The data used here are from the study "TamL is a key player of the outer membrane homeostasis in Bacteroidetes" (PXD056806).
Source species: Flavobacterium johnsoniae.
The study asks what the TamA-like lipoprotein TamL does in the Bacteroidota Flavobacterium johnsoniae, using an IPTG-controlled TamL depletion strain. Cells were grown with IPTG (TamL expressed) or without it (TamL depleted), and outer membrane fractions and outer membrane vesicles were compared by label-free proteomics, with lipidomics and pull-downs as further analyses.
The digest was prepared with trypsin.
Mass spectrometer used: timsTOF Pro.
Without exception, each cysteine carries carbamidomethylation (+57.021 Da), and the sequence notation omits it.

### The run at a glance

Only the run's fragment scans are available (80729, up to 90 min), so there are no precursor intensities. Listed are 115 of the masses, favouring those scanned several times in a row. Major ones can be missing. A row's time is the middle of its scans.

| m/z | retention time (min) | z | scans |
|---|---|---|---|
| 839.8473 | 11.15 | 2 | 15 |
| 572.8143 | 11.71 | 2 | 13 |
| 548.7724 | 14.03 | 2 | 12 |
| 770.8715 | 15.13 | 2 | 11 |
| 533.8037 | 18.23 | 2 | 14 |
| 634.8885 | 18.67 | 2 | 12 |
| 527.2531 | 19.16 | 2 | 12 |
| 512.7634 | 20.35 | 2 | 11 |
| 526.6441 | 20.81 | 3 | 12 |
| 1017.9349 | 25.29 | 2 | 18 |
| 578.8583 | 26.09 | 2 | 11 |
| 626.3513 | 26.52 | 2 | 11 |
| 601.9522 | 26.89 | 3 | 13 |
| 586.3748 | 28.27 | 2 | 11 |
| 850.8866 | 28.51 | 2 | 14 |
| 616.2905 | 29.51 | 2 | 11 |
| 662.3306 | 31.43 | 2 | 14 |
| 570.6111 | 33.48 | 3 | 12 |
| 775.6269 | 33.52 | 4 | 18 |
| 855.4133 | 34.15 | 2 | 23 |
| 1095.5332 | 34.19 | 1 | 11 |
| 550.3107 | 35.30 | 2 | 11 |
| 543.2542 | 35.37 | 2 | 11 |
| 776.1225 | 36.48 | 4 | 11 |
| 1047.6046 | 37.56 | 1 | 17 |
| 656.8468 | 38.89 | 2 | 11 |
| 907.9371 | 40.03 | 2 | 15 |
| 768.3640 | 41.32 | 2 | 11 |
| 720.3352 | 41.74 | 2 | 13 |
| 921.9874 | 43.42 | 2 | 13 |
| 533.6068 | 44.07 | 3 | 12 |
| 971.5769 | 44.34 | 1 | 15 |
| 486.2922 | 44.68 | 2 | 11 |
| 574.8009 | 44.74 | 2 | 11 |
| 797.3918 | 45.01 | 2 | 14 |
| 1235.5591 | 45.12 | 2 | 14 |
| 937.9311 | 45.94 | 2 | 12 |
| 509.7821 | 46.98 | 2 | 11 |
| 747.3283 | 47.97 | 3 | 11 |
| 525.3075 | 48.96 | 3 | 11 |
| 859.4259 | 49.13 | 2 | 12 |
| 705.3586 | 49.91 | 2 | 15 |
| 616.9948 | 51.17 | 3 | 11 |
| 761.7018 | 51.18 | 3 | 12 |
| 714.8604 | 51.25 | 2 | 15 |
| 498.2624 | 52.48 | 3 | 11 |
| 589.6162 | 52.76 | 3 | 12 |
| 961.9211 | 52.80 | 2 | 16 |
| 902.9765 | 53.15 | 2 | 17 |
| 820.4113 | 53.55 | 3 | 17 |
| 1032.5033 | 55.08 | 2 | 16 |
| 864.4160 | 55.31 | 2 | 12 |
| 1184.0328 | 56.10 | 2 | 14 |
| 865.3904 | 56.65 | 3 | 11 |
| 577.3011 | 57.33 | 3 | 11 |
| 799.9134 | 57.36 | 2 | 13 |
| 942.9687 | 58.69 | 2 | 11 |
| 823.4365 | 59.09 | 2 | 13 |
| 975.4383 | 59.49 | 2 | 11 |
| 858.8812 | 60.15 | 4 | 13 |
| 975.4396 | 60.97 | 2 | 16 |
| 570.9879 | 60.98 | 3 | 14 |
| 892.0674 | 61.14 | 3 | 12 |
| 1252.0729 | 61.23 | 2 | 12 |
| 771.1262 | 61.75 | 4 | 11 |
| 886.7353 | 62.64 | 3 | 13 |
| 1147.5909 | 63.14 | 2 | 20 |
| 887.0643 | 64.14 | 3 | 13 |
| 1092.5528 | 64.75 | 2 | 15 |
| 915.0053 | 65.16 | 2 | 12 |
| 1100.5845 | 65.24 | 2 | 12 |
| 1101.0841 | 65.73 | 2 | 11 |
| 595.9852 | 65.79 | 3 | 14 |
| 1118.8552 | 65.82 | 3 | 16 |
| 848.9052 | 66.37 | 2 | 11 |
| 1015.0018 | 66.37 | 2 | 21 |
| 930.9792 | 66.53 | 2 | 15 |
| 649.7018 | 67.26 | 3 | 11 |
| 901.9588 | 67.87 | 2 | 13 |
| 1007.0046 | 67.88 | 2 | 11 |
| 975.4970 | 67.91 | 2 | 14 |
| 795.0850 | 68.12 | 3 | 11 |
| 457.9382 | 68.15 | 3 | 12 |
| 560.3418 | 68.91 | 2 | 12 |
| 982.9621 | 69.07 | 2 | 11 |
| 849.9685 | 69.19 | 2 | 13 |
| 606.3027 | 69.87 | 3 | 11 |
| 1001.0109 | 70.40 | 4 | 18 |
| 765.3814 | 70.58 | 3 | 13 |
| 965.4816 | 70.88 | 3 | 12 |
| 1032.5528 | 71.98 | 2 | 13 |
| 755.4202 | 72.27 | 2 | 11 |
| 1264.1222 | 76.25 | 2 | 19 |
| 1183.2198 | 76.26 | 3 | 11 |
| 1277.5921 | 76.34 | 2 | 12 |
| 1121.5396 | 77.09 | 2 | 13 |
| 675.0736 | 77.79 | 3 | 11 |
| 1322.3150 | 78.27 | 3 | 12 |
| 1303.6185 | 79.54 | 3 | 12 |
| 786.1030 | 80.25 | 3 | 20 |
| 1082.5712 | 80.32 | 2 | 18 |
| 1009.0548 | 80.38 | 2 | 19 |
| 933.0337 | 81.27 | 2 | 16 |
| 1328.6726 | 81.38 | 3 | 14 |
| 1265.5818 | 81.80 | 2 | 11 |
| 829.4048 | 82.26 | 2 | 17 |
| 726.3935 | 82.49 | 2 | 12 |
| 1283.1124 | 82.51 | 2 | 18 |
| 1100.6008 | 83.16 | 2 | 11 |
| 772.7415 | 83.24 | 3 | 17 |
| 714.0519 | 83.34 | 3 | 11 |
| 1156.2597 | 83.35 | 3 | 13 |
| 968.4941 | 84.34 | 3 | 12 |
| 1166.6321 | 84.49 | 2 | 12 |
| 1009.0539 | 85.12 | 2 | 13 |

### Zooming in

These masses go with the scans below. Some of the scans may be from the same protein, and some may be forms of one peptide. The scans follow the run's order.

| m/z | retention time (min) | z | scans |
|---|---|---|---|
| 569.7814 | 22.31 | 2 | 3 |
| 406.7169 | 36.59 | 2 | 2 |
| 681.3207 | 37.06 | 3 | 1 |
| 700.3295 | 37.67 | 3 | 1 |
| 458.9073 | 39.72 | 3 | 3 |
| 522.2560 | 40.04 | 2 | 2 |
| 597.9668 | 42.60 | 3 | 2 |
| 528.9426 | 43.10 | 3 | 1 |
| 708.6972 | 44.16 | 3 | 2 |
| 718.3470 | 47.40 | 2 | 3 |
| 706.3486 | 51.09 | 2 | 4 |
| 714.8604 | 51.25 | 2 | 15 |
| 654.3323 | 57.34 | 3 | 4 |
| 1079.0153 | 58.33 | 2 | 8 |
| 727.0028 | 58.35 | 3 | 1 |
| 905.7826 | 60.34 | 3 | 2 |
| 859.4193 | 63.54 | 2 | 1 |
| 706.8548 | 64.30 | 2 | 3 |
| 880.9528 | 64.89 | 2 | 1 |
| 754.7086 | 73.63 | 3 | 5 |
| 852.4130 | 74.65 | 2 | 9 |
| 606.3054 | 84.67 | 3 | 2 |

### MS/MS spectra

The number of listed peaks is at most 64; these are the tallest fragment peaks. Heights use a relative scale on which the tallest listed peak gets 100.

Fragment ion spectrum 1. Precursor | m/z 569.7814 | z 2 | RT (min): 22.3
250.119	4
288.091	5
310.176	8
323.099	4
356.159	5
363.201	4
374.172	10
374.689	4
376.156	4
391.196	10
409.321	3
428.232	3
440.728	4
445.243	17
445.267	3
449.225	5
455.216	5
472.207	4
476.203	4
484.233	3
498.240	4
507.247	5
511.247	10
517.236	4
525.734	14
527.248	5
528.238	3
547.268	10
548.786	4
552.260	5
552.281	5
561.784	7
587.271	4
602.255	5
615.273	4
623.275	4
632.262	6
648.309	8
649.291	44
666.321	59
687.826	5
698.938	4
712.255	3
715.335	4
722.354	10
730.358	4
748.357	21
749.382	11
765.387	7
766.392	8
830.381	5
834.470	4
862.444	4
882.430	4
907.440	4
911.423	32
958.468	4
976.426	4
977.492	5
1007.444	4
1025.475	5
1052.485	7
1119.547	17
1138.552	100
Annotation: [(310.176, "y2 +YK"), (552.281, "y4 +QN"), (649.291, "y5 +N[Ammonia-loss]"), (748.357, "y6 +V"), (374.689, "y6++"), (911.423, "y7 +Y"), (1025.475, "y8 +N"), (391.196, "b3 +LNY"), (587.271, "b5 +VN[Ammonia-loss]"), (715.335, "b6 +Q"), (632.262, "y5-NH3"), (374.172, "b3-NH3"), (363.201, "a3"), (1138.552, "parent")]
Leading candidate: LNYVN[Ammonia-loss]QNYK
Estimated probability: 50%
Competing matches: LNYVNQN[Ammonia-loss]YK (10%); LNYVNQ[Ammonia-loss]NYK (5%); something unlisted (35%)
The peaks do not settle the modification site.
Protein: Porin (Fjoh_1779, A5FJ03), if the peptide is right

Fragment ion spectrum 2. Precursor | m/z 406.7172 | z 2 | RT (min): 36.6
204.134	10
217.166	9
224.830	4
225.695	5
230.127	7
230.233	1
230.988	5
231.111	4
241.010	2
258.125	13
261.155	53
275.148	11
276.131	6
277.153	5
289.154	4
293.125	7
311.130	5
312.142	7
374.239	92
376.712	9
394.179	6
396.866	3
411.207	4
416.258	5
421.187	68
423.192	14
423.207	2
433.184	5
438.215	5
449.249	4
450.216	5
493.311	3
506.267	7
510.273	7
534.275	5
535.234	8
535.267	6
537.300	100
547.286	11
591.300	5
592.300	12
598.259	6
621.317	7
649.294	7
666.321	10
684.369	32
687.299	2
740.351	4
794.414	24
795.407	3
Annotation: [(204.134, "y2 +GK"), (261.155, "y3 +G"), (374.239, "y4 +L"), (537.300, "y5 +Y"), (684.369, "y6 +F"), (276.131, "b2 +QF"), (666.321, "b6"), (258.125, "b2-H2O"), (421.187, "b3-H2O"), (534.275, "b4-H2O"), (649.294, "b6-NH3"), (277.153, "YL internal")]
Leading candidate: QFYLGGK
Estimated probability: 99%
Protein: Porin (Fjoh_1779, A5FJ03)

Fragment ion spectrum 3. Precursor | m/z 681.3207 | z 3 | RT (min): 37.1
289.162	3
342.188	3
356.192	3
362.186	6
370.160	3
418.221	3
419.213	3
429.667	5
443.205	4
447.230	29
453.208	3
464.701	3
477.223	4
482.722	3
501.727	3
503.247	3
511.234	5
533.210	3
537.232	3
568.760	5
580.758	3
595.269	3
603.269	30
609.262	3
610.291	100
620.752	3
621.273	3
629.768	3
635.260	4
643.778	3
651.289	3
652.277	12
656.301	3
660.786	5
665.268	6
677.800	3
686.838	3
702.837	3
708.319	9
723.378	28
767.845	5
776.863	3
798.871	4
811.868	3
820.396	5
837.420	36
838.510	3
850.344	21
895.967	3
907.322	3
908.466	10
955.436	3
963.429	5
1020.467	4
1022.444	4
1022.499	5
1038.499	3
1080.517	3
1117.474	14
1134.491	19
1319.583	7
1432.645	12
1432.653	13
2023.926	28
Annotation: [(289.162, "y2 +NR"), (447.230, "y4 +SA"), (610.291, "y5 +Y"), (723.378, "y6 +I"), (362.186, "y6++"), (837.420, "y7 +N"), (419.213, "y7++"), (908.466, "y8 +A"), (1022.499, "y9 +N"), (665.268, "b5"), (850.344, "b7 +AN"), (963.429, "b8 +L"), (1020.467, "b9 +G"), (1134.491, "b10 +N"), (603.269, "b11++ +A"), (1319.583, "b12 +N"), (1432.653, "b13 +I"), (342.188, "y3-H2O"), (820.396, "y7-NH3"), (503.247, "y9-NH3++"), (533.210, "b4-H2O"), (501.727, "b9-H2O++"), (1117.474, "b10-NH3"), (651.289, "b12-H2O++"), (708.319, "b13-NH3++"), (356.192, "ANLG internal")]
Leading candidate: SYYHNANLGNANIYSANR
Estimated probability: 99%
Protein: Porin (Fjoh_1779, A5FJ03)

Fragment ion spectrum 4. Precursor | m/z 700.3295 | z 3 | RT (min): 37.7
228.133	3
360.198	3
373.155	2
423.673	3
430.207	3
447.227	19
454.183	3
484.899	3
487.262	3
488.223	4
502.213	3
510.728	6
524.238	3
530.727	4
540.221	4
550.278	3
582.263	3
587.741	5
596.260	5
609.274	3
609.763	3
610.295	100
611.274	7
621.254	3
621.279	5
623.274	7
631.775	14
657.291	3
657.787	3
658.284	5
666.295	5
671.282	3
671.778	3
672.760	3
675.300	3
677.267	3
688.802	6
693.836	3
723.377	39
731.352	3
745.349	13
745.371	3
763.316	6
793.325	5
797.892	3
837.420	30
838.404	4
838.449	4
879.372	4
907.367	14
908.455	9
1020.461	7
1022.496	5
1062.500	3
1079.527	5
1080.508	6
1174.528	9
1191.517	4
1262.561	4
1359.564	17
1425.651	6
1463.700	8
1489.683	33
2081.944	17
Relative to scan 3, this peptide measures about 57.03 Da heavier. The peaks in common include that scan's y4, y5, y6, y7, y8 and y9. Shifted by that mass, divided by the ion's charge: that scan's b7 to 907.367 (b8 here), b8 to 1020.461 (b9 here), b10 to 1191.517 (b11 here), b11++ to 631.775 (b12++ here), b13 to 1489.683 (b14 here).
Annotation: [(360.198, "y3 +ANR"), (447.227, "y4 +S"), (610.295, "y5 +Y"), (723.377, "y6 +I"), (837.420, "y7 +N"), (908.455, "y8 +A"), (1022.496, "y9 +N"), (1079.527, "y10 +G"), (793.325, "b7"), (907.367, "b8 +N"), (454.183, "b8++"), (1020.461, "b9 +L"), (510.728, "b9++"), (1191.517, "b11 +GN"), (596.260, "b11++"), (1262.561, "b12 +A"), (631.775, "b12++"), (688.802, "b13++ +N"), (1489.683, "b14 +I"), (745.349, "b14++"), (430.207, "y4-NH3"), (1062.500, "y10-NH3"), (502.213, "b9-NH3++"), (530.727, "b10-NH3++"), (587.741, "b11-NH3++"), (623.274, "b12-NH3++"), (1359.564, "b13-NH3"), (879.372, "a8"), (228.133, "NL internal")]
Leading candidate: GSYYHNANLGNANIYSANR
Estimated probability: 99%
Protein: Porin (Fjoh_1779, A5FJ03)

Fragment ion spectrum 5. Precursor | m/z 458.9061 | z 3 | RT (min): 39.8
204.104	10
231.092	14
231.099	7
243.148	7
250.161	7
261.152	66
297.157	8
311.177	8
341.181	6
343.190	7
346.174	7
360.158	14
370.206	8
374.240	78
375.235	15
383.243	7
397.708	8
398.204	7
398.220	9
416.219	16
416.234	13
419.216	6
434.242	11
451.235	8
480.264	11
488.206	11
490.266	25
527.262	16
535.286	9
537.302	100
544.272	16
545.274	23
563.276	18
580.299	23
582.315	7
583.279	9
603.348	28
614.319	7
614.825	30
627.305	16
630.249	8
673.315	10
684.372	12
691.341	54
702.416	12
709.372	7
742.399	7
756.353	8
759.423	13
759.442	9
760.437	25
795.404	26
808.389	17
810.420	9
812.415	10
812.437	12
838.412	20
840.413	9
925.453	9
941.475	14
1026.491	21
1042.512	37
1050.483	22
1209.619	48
Relative to scan 2, the neutral mass is about 562.28 Da heavier. The peaks in common include that scan's y3, y4, y5 and y6. Moved by the same mass: that scan's b2 to 838.412 (b7 here).
Annotation: [(261.152, "y3 +GGK"), (374.240, "y4 +L"), (537.302, "y5 +Y"), (684.372, "y6 +F"), (812.437, "y7 +Q"), (941.475, "y8 +E"), (1042.512, "y9 +T"), (614.319, "y11++ +GK"), (434.242, "b4"), (563.276, "b5 +E"), (691.341, "b6 +Q"), (346.174, "b6++"), (838.412, "b7 +F"), (795.404, "y7-NH3"), (398.204, "y7-NH3++"), (1209.619, "y11-H2O"), (416.234, "b4-H2O"), (545.274, "b5-H2O"), (535.286, "a5"), (810.420, "a7"), (231.099, "TE internal")]
Leading candidate: FGKTEQFYLGGK
Estimated probability: 99%
Protein: Porin (Fjoh_1779, A5FJ03)
Likely interfering peptide: SAGVLDLSR (2+, m/z 459.26): y3 375.235, y4 490.266, y5 603.348, y6 702.416

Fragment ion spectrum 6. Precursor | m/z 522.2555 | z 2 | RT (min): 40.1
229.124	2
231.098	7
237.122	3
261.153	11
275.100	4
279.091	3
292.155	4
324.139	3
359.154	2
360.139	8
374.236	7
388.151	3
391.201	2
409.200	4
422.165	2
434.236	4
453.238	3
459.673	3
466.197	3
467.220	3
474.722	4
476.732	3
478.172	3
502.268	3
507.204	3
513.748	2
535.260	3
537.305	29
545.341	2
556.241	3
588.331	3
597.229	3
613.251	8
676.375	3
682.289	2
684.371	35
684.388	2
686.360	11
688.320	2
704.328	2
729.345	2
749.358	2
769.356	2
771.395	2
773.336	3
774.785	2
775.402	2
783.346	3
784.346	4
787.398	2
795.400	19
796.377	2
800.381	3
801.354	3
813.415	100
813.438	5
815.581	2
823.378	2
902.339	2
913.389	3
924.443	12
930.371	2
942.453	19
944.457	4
Compared with scan 2, this peptide measures about 231.08 Da heavier. The peaks in common include that scan's y3, y4, y5 and y6. Moved by the same mass: scan 2's b2 to 507.204 (b4 here).
Annotation: [(261.153, "y3 +GGK"), (374.236, "y4 +L"), (537.305, "y5 +Y"), (684.371, "y6 +F"), (813.415, "y7 +Q[Deamidated]"), (942.453, "y8 +E"), (231.098, "b2 +TE"), (360.139, "b3 +Q[Deamidated]"), (507.204, "b4 +F"), (783.346, "b6 +YL"), (796.377, "y7-NH3"), (924.443, "y8-H2O"), (513.748, "parent-NH3++")]
Leading candidate: TEQ[Deamidated]FYLGGK
Estimated probability: 99%
Protein: Porin (Fjoh_1779, A5FJ03)

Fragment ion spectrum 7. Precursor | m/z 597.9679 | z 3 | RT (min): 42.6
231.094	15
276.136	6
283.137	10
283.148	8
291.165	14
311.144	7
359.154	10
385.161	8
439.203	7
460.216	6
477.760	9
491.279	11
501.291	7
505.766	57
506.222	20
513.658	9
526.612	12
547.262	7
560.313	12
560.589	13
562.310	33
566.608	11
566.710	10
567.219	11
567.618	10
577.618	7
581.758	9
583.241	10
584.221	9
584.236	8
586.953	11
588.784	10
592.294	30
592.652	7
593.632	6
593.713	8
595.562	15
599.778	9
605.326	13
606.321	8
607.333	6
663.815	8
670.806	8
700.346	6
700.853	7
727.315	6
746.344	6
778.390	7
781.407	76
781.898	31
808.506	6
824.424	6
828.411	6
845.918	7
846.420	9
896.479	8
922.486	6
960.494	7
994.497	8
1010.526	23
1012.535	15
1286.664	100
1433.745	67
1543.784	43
Annotation: [(291.165, "y3 +SGK"), (491.279, "y5 +TV"), (605.326, "y6 +N"), (896.479, "y8 +KY"), (1010.526, "y10 +GG"), (505.766, "y10++"), (562.310, "y11++ +L"), (1286.664, "y12 +Y"), (1433.745, "y13 +F"), (781.407, "y14++ +Q"), (845.918, "y15++ +E"), (231.094, "b2 +TE"), (359.154, "b3 +Q"), (506.222, "b4 +F"), (1543.784, "y14-H2O"), (592.294, "parent-NH3+++"), (846.420, "y15++ isotope")]
Leading candidate: TEQFYLGGKYNTVSGK
Estimated probability: 99%
Protein: Porin (Fjoh_1779, A5FJ03)

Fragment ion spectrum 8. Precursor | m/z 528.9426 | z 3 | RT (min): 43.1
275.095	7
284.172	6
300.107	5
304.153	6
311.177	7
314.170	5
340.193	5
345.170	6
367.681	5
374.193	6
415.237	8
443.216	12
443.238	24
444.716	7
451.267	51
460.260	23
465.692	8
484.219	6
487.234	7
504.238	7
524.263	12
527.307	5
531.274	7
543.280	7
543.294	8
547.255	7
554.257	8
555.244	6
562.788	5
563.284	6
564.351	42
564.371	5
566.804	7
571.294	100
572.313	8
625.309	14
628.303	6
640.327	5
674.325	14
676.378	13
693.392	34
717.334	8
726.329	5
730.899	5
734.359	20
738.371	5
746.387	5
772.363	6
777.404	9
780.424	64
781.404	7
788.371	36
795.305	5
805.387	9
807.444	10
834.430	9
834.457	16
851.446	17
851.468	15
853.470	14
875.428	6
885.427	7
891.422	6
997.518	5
Annotation: [(451.267, "y3 +IYR"), (564.351, "y4 +L"), (693.392, "y5 +E"), (780.424, "y6 +S"), (851.468, "y7 +A"), (443.238, "b4"), (571.294, "b5 +Q"), (734.359, "b6 +Y"), (367.681, "b6++"), (805.387, "b7 +A"), (834.430, "y7-NH3"), (562.788, "y9-H2O++"), (563.284, "y9-NH3++"), (311.177, "b3-H2O"), (717.334, "b6-NH3"), (788.371, "b7-NH3"), (777.404, "a7")]
Leading candidate: RTANQYASELIYR
Estimated probability: 99%
Protein: Porin (Fjoh_1779, A5FJ03)

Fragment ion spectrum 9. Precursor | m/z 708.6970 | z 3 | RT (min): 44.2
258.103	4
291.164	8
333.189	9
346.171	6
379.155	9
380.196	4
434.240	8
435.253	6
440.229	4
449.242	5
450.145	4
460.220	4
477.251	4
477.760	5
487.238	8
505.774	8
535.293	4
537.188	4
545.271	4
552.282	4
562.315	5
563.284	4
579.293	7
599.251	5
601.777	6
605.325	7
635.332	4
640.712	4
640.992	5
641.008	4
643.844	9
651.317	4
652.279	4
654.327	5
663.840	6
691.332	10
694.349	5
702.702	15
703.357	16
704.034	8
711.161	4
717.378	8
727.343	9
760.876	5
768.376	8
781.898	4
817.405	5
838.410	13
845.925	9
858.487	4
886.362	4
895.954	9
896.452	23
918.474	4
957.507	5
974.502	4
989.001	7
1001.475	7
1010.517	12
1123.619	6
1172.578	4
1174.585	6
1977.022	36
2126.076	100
Relative to scan 7, this peptide measures about 332.19 Da heavier. Shared peaks include that scan's y3, y6, y10, y10++, y11++ and y15++. Moved by the same mass: that scan's b2 to 563.284 (b5 here), b3 to 691.332 (b6 here), b4 to 838.410 (b7 here).
Annotation: [(291.164, "y3 +SGK"), (605.325, "y6 +NTV"), (768.376, "y7 +Y"), (477.251, "y9++ +GK"), (1010.517, "y10 +G"), (505.774, "y10++"), (1123.619, "y11 +L"), (562.315, "y11++"), (643.844, "y12++ +Y"), (717.378, "y13++ +F"), (845.925, "y15++ +EQ"), (896.452, "y16++ +T"), (1977.022, "y18 +GK"), (989.001, "y18++"), (333.189, "b3 +FGK"), (434.240, "b4 +T"), (563.284, "b5 +E"), (691.332, "b6 +Q"), (346.171, "b6++"), (838.410, "b7 +F"), (1001.475, "b8 +Y"), (817.405, "b14++"), (440.229, "y8-NH3++"), (635.332, "y12-NH3++"), (545.271, "b5-H2O"), (702.702, "parent-H2O+++"), (552.282, "QFYL internal")]
Leading candidate: FGKTEQFYLGGKYNTVSGK
Estimated probability: 99%
Protein: Porin (Fjoh_1779, A5FJ03)

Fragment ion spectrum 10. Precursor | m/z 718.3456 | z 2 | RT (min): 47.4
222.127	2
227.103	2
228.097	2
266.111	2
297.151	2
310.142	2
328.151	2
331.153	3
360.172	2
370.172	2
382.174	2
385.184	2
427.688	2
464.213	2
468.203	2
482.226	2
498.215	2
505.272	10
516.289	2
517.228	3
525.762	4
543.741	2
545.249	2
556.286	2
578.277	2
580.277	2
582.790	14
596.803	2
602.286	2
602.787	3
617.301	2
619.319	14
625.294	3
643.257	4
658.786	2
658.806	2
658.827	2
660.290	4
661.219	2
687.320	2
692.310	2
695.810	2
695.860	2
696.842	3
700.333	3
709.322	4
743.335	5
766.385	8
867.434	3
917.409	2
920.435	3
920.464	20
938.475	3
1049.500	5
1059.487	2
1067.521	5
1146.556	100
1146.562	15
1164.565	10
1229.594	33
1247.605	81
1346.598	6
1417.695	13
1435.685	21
Annotation: no ion series assigned
Leading candidate: no confident match

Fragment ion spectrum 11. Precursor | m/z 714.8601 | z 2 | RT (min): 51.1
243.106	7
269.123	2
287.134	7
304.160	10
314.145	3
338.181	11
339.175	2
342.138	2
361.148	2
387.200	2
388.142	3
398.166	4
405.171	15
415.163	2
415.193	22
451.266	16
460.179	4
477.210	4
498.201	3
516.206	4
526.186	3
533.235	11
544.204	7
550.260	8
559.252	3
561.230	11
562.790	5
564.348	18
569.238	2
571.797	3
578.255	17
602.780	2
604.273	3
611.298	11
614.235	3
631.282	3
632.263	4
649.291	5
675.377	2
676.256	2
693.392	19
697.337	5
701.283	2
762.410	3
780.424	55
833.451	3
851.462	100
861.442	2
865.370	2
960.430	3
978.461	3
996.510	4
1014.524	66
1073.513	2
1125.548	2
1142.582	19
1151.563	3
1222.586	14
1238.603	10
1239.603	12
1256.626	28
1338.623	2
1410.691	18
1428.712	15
Against scan 8, this peptide measures about 156.10 Da lighter. The peaks in common include scan 8's y3, y4, y5, y6 and y7. Shifted by that mass: that scan's b4 to 287.134 (b3 here), b5 to 415.193 (b4 here), b6 to 578.255 (b5 here), b7 to 649.291 (b6 here).
Annotation: [(338.181, "y2 +YR"), (451.266, "y3 +I"), (564.348, "y4 +L"), (693.392, "y5 +E"), (780.424, "y6 +S"), (851.462, "y7 +A"), (1014.524, "y8 +Y"), (1142.582, "y9 +Q"), (571.797, "y9++"), (1256.626, "y10 +N"), (287.134, "b3 +TAN"), (415.193, "b4 +Q"), (578.255, "b5 +Y"), (649.291, "b6 +A"), (865.370, "b8 +SE"), (675.377, "y5-H2O"), (762.410, "y6-H2O"), (833.451, "y7-H2O"), (996.510, "y8-H2O"), (1125.548, "y9-NH3"), (562.790, "y9-H2O++"), (1239.603, "y10-NH3"), (269.123, "b3-H2O"), (398.166, "b4-NH3"), (561.230, "b5-NH3"), (631.282, "b6-H2O"), (632.263, "b6-NH3"), (387.200, "a4"), (550.260, "a5"), (1428.712, "parent"), (243.106, "NQ internal"), (314.145, "ANQ internal"), (477.210, "ANQY internal")]
Leading candidate: TANQYASELIYR
Estimated probability: 99%
Protein: Porin (Fjoh_1779, A5FJ03)

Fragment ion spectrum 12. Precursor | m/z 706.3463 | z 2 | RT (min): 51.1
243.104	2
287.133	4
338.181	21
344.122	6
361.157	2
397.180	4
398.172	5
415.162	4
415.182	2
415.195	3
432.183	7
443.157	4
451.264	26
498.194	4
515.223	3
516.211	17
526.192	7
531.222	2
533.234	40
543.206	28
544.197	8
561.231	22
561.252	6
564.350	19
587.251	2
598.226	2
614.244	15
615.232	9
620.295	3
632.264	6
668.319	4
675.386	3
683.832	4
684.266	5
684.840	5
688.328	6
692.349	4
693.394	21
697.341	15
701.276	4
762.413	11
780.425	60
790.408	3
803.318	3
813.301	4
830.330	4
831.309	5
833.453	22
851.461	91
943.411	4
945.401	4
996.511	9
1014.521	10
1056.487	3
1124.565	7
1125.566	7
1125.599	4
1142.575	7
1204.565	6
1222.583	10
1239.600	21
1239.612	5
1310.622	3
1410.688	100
Relative to scan 11, this peptide measures about 17.03 Da lighter. Shared peaks include that scan's y2, y3, y4, y5, y6, y7, y8 and y9. Moved by the same mass: that scan's b4 to 398.172, b5 to 561.231, b6 to 632.264, y10 to 1239.600.
Annotation: [(338.181, "y2 +YR"), (451.264, "y3 +I"), (564.350, "y4 +L"), (693.394, "y5 +E"), (780.425, "y6 +S"), (851.461, "y7 +A"), (1014.521, "y8 +Y"), (1142.575, "y9 +Q"), (1239.600, "y10 +N[Ammonia-loss]"), (620.295, "y10++"), (1310.622, "y11 +A"), (398.172, "b4"), (561.231, "b5 +Y"), (632.264, "b6 +A"), (675.386, "y5-H2O"), (762.413, "y6-H2O"), (833.453, "y7-H2O"), (996.511, "y8-H2O"), (1124.565, "y9-H2O"), (1125.566, "y9-NH3"), (1222.583, "y10-NH3"), (544.197, "b5-NH3"), (615.232, "b6-NH3"), (701.276, "b7-H2O"), (830.330, "b8-H2O"), (831.309, "b8-NH3"), (943.411, "b9-H2O"), (1056.487, "b10-H2O"), (533.234, "a5"), (697.341, "parent-H2O++")]
Leading candidate: TAN[Ammonia-loss]QYASELIYR
Estimated probability: 65%
Competing matches: TANQ[Ammonia-loss]YASELIYR (10%); something unlisted (25%)
The peaks do not settle the modification site.
Protein: Porin (Fjoh_1779, A5FJ03), if the peptide is right

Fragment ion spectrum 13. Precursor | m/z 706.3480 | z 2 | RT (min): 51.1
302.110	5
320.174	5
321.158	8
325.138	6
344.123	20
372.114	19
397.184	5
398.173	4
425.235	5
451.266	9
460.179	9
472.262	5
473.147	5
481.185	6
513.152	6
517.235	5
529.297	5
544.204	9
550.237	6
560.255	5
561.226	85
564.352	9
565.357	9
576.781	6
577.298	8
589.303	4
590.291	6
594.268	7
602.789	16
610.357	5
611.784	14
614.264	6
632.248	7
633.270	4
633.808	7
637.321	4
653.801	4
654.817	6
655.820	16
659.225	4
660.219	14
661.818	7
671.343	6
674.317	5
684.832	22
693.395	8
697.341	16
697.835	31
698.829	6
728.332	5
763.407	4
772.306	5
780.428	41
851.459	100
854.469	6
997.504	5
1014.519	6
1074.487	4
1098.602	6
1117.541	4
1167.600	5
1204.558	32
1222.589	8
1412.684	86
Annotation: [(451.266, "y3 +IYR"), (564.352, "y4 +L"), (693.395, "y5 +E"), (780.428, "y6 +S"), (851.459, "y7 +A"), (1014.519, "y8 +Y"), (655.820, "y11++ +AN[Ammonia-loss]Q"), (398.173, "b4"), (561.226, "b5 +Y"), (320.174, "y2-H2O"), (321.158, "y2-NH3"), (763.407, "y6-NH3"), (997.504, "y8-NH3"), (1222.589, "y10-NH3"), (611.784, "y10-NH3++"), (544.204, "b5-NH3"), (614.264, "b6-H2O"), (697.341, "parent-H2O++"), (697.835, "parent-NH3++"), (460.179, "AN[Ammonia-loss]QY internal")]
Leading candidate: TAN[Ammonia-loss]QYASELIYR
Estimated probability: 45%
Competing matches: TANQ[Ammonia-loss]YASELIYR (25%); something unlisted (30%)
The peaks do not settle the modification site.
Protein: Porin (Fjoh_1779, A5FJ03), if the peptide is right

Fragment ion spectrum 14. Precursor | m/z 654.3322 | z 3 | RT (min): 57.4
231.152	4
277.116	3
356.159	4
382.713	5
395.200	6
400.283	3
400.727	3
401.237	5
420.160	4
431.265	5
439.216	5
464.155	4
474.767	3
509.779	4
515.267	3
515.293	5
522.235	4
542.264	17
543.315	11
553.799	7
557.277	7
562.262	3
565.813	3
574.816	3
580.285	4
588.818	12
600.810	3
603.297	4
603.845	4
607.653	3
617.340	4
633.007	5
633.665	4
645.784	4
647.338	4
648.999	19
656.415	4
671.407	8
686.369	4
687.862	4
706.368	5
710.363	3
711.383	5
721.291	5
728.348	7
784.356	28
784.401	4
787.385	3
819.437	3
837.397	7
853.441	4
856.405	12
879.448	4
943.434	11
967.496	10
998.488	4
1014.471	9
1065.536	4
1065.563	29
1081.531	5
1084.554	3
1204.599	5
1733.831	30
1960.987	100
Annotation: [(395.200, "y3 +M[Oxidation]TK"), (542.264, "y4 +F"), (728.348, "y5 +W"), (856.405, "y7 +AG"), (943.434, "y8 +S"), (1014.471, "y9 +A"), (645.784, "y11++ +FE"), (1733.831, "y15"), (543.315, "b5"), (671.407, "b6 +K"), (509.779, "b9++ +FEA"), (588.818, "b11++ +SA"), (710.363, "b13++ +GW"), (356.159, "y5-NH3++"), (1960.987, "parent")]
Leading candidate: KVTVDKFEASAGWFM[Oxidation]TK
Estimated probability: 99%
Protein: Porin (Fjoh_1779, A5FJ03)

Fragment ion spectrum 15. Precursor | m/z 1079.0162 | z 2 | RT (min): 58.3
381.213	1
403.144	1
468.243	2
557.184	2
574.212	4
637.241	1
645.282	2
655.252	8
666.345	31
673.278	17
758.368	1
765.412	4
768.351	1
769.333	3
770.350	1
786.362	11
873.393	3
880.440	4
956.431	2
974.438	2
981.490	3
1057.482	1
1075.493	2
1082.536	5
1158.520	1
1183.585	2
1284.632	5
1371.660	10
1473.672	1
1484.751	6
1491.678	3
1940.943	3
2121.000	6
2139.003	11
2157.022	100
Annotation: [(381.213, "y3 +FSK"), (468.243, "y4 +S"), (666.345, "y6 +PT"), (765.412, "y7 +V"), (880.440, "y8 +D"), (981.490, "y9 +T"), (1082.536, "y10 +T"), (1183.585, "y11 +T"), (1284.632, "y12 +T"), (1371.660, "y13 +S"), (1484.751, "y14 +I"), (1940.943, "y19"), (403.144, "b4"), (574.212, "b6 +GN"), (673.278, "b7 +V"), (786.362, "b8 +I"), (873.393, "b9 +S"), (974.438, "b10 +T"), (1075.493, "b11 +T"), (1491.678, "b15"), (557.184, "b6-NH3"), (768.351, "b8-H2O"), (769.333, "b8-NH3"), (956.431, "b10-H2O"), (1057.482, "b11-H2O"), (1158.520, "b12-H2O"), (1473.672, "b15-H2O"), (645.282, "a7"), (758.368, "a8"), (2157.022, "parent")]
Leading candidate: TDADGNVISTTTTDVPTSFSK
Estimated probability: 99%
Protein: Porin (Fjoh_1779, A5FJ03)

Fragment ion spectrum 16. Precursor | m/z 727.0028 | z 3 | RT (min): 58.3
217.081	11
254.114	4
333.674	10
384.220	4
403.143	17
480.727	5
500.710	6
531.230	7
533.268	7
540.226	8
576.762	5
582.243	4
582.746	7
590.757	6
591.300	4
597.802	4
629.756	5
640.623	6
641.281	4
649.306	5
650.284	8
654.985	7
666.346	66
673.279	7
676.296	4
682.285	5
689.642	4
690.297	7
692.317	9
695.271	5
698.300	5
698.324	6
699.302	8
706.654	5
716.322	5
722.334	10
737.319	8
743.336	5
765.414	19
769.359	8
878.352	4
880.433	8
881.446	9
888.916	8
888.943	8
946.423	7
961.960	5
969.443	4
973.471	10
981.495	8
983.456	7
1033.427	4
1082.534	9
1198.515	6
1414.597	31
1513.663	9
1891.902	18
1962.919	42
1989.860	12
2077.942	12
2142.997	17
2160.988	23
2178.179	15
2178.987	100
Annotation: no ion series assigned
Leading candidate: unassigned

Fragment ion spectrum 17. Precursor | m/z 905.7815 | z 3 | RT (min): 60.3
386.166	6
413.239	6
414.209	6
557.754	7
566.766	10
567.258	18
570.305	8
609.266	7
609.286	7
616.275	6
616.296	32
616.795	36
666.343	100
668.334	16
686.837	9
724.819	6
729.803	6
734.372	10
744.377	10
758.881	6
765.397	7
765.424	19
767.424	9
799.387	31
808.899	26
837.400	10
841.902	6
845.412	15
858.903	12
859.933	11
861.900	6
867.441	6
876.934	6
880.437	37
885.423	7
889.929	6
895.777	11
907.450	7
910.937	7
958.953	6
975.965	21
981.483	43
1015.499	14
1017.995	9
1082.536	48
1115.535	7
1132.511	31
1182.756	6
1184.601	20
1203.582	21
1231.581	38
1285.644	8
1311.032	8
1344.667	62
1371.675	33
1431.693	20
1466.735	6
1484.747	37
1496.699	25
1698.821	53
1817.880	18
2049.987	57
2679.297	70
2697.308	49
Relative to scan 15, the neutral mass is about 558.30 Da heavier. Shared peaks include scan 15's y6, y7, y8, y9, y10, y13 and y14. Moved by the same mass: that scan's b6 to 1132.511 (b11 here), b7 to 1231.581 (b12 here), b8 to 1344.667 (b13 here), b9 to 1431.693 (b14 here), b15 to 2049.987 (b20 here).
Annotation: [(666.343, "y6"), (765.424, "y7 +V"), (880.437, "y8 +D"), (981.483, "y9 +T"), (1082.536, "y10 +T"), (1371.675, "y13 +STT"), (1484.747, "y14 +I"), (867.441, "y25+++"), (1132.511, "b11"), (566.766, "b11++"), (1231.581, "b12 +V"), (616.296, "b12++"), (1344.667, "b13 +I"), (1431.693, "b14 +S"), (975.965, "b19++"), (2049.987, "b20 +V"), (1466.735, "y14-H2O"), (734.372, "y14-NH3++"), (1184.601, "y23-H2O++"), (557.754, "b11-H2O++"), (808.899, "b16-NH3++"), (858.903, "b17-H2O++"), (1817.880, "b18-H2O"), (1115.535, "b22-H2O++"), (1203.582, "a12"), (386.166, "DGNV internal"), (616.795, "b12++ isotope")]
Leading candidate: N[Deamidated]TITKTDADGNVISTTTTDVPTSFSK
Estimated probability: 55%
Competing matches: NTITKTDADGN[Deamidated]VISTTTTDVPTSFSK (25%); something unlisted (20%)
The peaks do not settle the modification site.
Protein: Porin (Fjoh_1779, A5FJ03), if the peptide is right

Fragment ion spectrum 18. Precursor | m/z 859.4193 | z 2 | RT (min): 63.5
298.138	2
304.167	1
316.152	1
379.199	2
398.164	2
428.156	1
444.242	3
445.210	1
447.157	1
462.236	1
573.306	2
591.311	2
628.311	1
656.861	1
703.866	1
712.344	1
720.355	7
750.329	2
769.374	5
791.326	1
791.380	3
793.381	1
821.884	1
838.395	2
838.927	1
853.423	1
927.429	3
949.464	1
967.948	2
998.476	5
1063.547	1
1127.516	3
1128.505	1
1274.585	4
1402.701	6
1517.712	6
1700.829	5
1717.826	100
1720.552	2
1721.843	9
Annotation: [(379.199, "y3 +MTK"), (712.344, "y5 +WF"), (769.374, "y6 +G"), (927.429, "y8 +SA"), (998.476, "y9 +A"), (1127.516, "y10 +E"), (1274.585, "y11 +F"), (1402.701, "y12 +K"), (1517.712, "y13 +D"), (316.152, "b3 +TVD"), (444.242, "b4 +K"), (591.311, "b5 +F"), (720.355, "b6 +E"), (791.380, "b7 +A"), (949.464, "b9 +SA"), (298.138, "b3-H2O"), (573.306, "b5-H2O"), (1717.826, "parent")]
Leading candidate: TVDKFEASAGWFMTK
Estimated probability: 99%
Protein: Porin (Fjoh_1779, A5FJ03)

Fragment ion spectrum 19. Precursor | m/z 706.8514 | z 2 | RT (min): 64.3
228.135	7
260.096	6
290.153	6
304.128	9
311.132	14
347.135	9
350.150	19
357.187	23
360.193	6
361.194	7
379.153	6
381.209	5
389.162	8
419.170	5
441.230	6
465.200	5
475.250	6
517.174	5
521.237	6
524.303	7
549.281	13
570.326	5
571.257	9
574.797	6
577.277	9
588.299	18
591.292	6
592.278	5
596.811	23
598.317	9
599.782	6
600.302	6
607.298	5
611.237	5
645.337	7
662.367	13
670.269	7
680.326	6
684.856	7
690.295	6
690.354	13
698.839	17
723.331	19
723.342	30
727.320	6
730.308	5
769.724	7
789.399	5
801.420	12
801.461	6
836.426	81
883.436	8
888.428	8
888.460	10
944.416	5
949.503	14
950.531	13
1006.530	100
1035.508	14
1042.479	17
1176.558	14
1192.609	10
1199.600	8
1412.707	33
Annotation: [(381.209, "y3 +AYK"), (723.342, "y6 +NNN"), (836.426, "y7 +L"), (949.503, "y8 +I"), (475.250, "y8++"), (1006.530, "y9 +G"), (1192.609, "y10 +W"), (596.811, "y10++"), (577.277, "b5"), (690.354, "b6 +L"), (592.278, "y5-NH3"), (588.299, "y10-NH3++"), (389.162, "b3-H2O"), (549.281, "a5"), (662.367, "a6"), (228.135, "LN internal"), (350.150, "YW internal")]
Leading candidate: GYWGILNNNAYK
Estimated probability: 99%
Protein: Porin (Fjoh_1779, A5FJ03)

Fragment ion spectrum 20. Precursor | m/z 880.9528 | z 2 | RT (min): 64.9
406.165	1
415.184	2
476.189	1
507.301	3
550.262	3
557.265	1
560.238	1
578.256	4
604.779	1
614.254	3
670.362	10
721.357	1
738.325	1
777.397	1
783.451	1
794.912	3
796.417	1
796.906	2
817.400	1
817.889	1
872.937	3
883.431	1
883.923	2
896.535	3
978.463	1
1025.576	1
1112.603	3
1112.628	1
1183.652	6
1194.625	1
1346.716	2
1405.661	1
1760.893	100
Against scan 11, this peptide measures about 332.19 Da heavier. The peaks in common include that scan's b5. Moved by the same mass: scan 11's y2 to 670.362 (y5 here), y3 to 783.451 (y6 here), y4 to 896.535 (y7 here), y5 to 1025.576 (y8 here), y6 to 1112.603 (y9 here).
Annotation: [(507.301, "y4"), (670.362, "y5 +Y"), (783.451, "y6 +I"), (896.535, "y7 +L"), (1025.576, "y8 +E"), (1112.603, "y9 +S"), (1183.652, "y10 +A"), (1346.716, "y11 +Y"), (794.912, "y13++ +NQ"), (578.256, "b5"), (978.463, "b9"), (560.238, "b5-H2O"), (550.262, "a5"), (1760.893, "parent")]
Leading candidate: TANQYASELIYRFGK
Estimated probability: 99%
Protein: Porin (Fjoh_1779, A5FJ03)

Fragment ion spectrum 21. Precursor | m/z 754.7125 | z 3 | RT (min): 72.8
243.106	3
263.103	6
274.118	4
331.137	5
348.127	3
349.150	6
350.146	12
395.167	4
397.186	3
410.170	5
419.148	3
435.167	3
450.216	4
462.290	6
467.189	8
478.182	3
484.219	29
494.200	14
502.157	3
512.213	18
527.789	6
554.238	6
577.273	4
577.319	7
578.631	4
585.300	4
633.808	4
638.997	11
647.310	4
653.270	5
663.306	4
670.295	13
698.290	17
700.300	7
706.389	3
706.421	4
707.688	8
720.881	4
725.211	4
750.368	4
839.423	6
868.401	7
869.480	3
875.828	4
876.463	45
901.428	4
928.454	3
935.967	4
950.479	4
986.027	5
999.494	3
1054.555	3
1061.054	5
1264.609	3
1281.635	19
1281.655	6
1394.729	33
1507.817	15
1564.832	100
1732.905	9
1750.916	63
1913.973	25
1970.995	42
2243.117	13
Annotation: [(462.290, "y4"), (577.319, "y5 +N[Deamidated]"), (1281.635, "y11"), (1394.729, "y12 +L"), (1507.817, "y13 +I"), (1564.832, "y14 +G"), (1750.916, "y15 +W"), (1913.973, "y16 +Y"), (1970.995, "y17 +G"), (349.150, "b4"), (512.213, "b5 +Y"), (698.290, "b6 +W"), (868.401, "b8 +GI"), (1264.609, "y11-NH3"), (1732.905, "y15-H2O"), (274.118, "b3-H2O"), (331.137, "b4-H2O"), (494.200, "b5-H2O"), (484.219, "a5"), (670.295, "a6"), (554.238, "FGYW internal")]
Leading candidate: SGFGYWGILNNNAYKN[Deamidated]TITK
Estimated probability: 85%
Competing matches: something unlisted (15%)
Protein: Porin (Fjoh_1779, A5FJ03)

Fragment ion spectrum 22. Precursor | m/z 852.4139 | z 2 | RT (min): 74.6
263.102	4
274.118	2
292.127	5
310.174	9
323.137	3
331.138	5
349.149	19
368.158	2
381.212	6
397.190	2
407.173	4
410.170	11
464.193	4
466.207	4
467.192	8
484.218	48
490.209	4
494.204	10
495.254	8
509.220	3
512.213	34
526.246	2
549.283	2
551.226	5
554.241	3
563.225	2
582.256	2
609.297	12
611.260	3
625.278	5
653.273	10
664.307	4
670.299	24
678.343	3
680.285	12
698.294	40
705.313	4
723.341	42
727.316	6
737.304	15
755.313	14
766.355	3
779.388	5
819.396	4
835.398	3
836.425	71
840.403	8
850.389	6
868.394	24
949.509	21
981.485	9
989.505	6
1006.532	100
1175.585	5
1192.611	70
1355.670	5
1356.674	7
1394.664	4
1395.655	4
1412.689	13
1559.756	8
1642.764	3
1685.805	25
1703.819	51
Compared with scan 19, the neutral mass is about 291.12 Da heavier. The peaks in common include that scan's y3, y6, y7, y8, y9 and y10. Shifted by that mass: that scan's b5 to 868.394 (b8 here), b6 to 981.485 (b9 here).
Annotation: [(310.174, "y2 +YK"), (381.212, "y3 +A"), (495.254, "y4 +N"), (609.297, "y5 +N"), (723.341, "y6 +N"), (836.425, "y7 +L"), (949.509, "y8 +I"), (1006.532, "y9 +G"), (1192.611, "y10 +W"), (1355.670, "y11 +Y"), (678.343, "y11++"), (1412.689, "y12 +G"), (1559.756, "y13 +F"), (292.127, "b3 +SGF"), (349.149, "b4 +G"), (512.213, "b5 +Y"), (698.294, "b6 +W"), (755.313, "b7 +G"), (868.394, "b8 +I"), (981.485, "b9 +L"), (1394.664, "b13"), (819.396, "y7-NH3"), (989.505, "y9-NH3"), (1175.585, "y10-NH3"), (1395.655, "y12-NH3"), (274.118, "b3-H2O"), (331.138, "b4-H2O"), (494.204, "b5-H2O"), (680.285, "b6-H2O"), (737.304, "b7-H2O"), (850.389, "b8-H2O"), (484.218, "a5"), (670.299, "a6"), (727.316, "a7"), (840.403, "a8"), (1703.819, "parent"), (368.158, "FGY internal"), (407.173, "GYW internal"), (464.193, "GYWG internal"), (554.241, "FGYW internal"), (1356.674, "y11 isotope")]
Leading candidate: SGFGYWGILNNNAYK
Estimated probability: 99%
Protein: Porin (Fjoh_1779, A5FJ03)

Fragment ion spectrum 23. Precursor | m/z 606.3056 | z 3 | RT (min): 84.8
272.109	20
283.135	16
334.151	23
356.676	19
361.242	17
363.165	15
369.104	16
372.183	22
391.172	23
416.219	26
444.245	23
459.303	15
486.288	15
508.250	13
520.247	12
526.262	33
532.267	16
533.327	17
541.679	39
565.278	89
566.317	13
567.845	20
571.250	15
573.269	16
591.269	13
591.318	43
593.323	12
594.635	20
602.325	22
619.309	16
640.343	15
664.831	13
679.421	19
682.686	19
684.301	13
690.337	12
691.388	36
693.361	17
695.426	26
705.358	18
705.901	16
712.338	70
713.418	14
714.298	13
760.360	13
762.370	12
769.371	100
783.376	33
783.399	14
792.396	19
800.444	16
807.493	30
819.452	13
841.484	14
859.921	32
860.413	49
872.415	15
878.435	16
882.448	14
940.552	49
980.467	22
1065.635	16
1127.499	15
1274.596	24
Against scan 18, this peptide measures about 99.07 Da heavier. The peaks in common include that scan's y5, y6, y10 and y11.
Annotation: [(526.262, "y4"), (712.338, "y5 +W"), (356.676, "y5++"), (769.371, "y6 +G"), (1127.499, "y10"), (1274.596, "y11 +F"), (508.250, "y4-H2O"), (980.467, "y9-H2O")]
Leading candidate: VTVDKFEASAGWFMTK
Estimated probability: 90%
Protein: Porin (Fjoh_1779, A5FJ03)

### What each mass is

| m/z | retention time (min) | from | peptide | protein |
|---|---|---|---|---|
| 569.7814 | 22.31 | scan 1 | LNYVN[Ammonia-loss]QNYK (uncertain) | Porin (A5FJ03), if the peptide is right |
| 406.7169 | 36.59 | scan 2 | QFYLGGK | Porin (A5FJ03) |
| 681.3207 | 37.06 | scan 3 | SYYHNANLGNANIYSANR | Porin (A5FJ03) |
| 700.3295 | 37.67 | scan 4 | GSYYHNANLGNANIYSANR | Porin (A5FJ03) |
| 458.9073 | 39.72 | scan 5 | FGKTEQFYLGGK | Porin (A5FJ03) |
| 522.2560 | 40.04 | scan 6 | TEQ[Deamidated]FYLGGK | Porin (A5FJ03) |
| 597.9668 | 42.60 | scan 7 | TEQFYLGGKYNTVSGK | Porin (A5FJ03) |
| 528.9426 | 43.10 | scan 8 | RTANQYASELIYR | Porin (A5FJ03) |
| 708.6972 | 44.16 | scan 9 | FGKTEQFYLGGKYNTVSGK | Porin (A5FJ03) |
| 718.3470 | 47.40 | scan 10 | unlabelled | - |
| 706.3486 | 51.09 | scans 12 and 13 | TAN[Ammonia-loss]QYASELIYR (uncertain) | Porin (A5FJ03), if the peptide is right |
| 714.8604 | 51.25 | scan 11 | TANQYASELIYR | Porin (A5FJ03) |
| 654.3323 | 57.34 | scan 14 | KVTVDKFEASAGWFM[Oxidation]TK | Porin (A5FJ03) |
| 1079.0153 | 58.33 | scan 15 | TDADGNVISTTTTDVPTSFSK | Porin (A5FJ03) |
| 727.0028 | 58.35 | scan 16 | unlabelled | - |
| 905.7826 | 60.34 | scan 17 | N[Deamidated]TITKTDADGNVISTTTTDVPTSFSK (uncertain) | Porin (A5FJ03), if the peptide is right |
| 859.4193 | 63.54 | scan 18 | TVDKFEASAGWFMTK | Porin (A5FJ03) |
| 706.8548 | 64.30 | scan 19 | GYWGILNNNAYK | Porin (A5FJ03) |
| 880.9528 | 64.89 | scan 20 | TANQYASELIYRFGK | Porin (A5FJ03) |
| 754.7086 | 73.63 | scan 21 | SGFGYWGILNNNAYKN[Deamidated]TITK | Porin (A5FJ03) |
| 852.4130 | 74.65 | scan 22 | SGFGYWGILNNNAYK | Porin (A5FJ03) |
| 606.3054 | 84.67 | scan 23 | VTVDKFEASAGWFMTK | Porin (A5FJ03) |

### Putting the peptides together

- Scans 2, 3, 4, 5, 6, 7, 8, 9, 11, 14, 15, 18, 19, 20, 21, 22 and 23: 17 peptides of Porin (Fjoh_1779, A5FJ03). These scans cover residues 271-330, 381-412 and 420-436 of its 483 residues. Scans 1, 12, 13 and 17 may belong here too.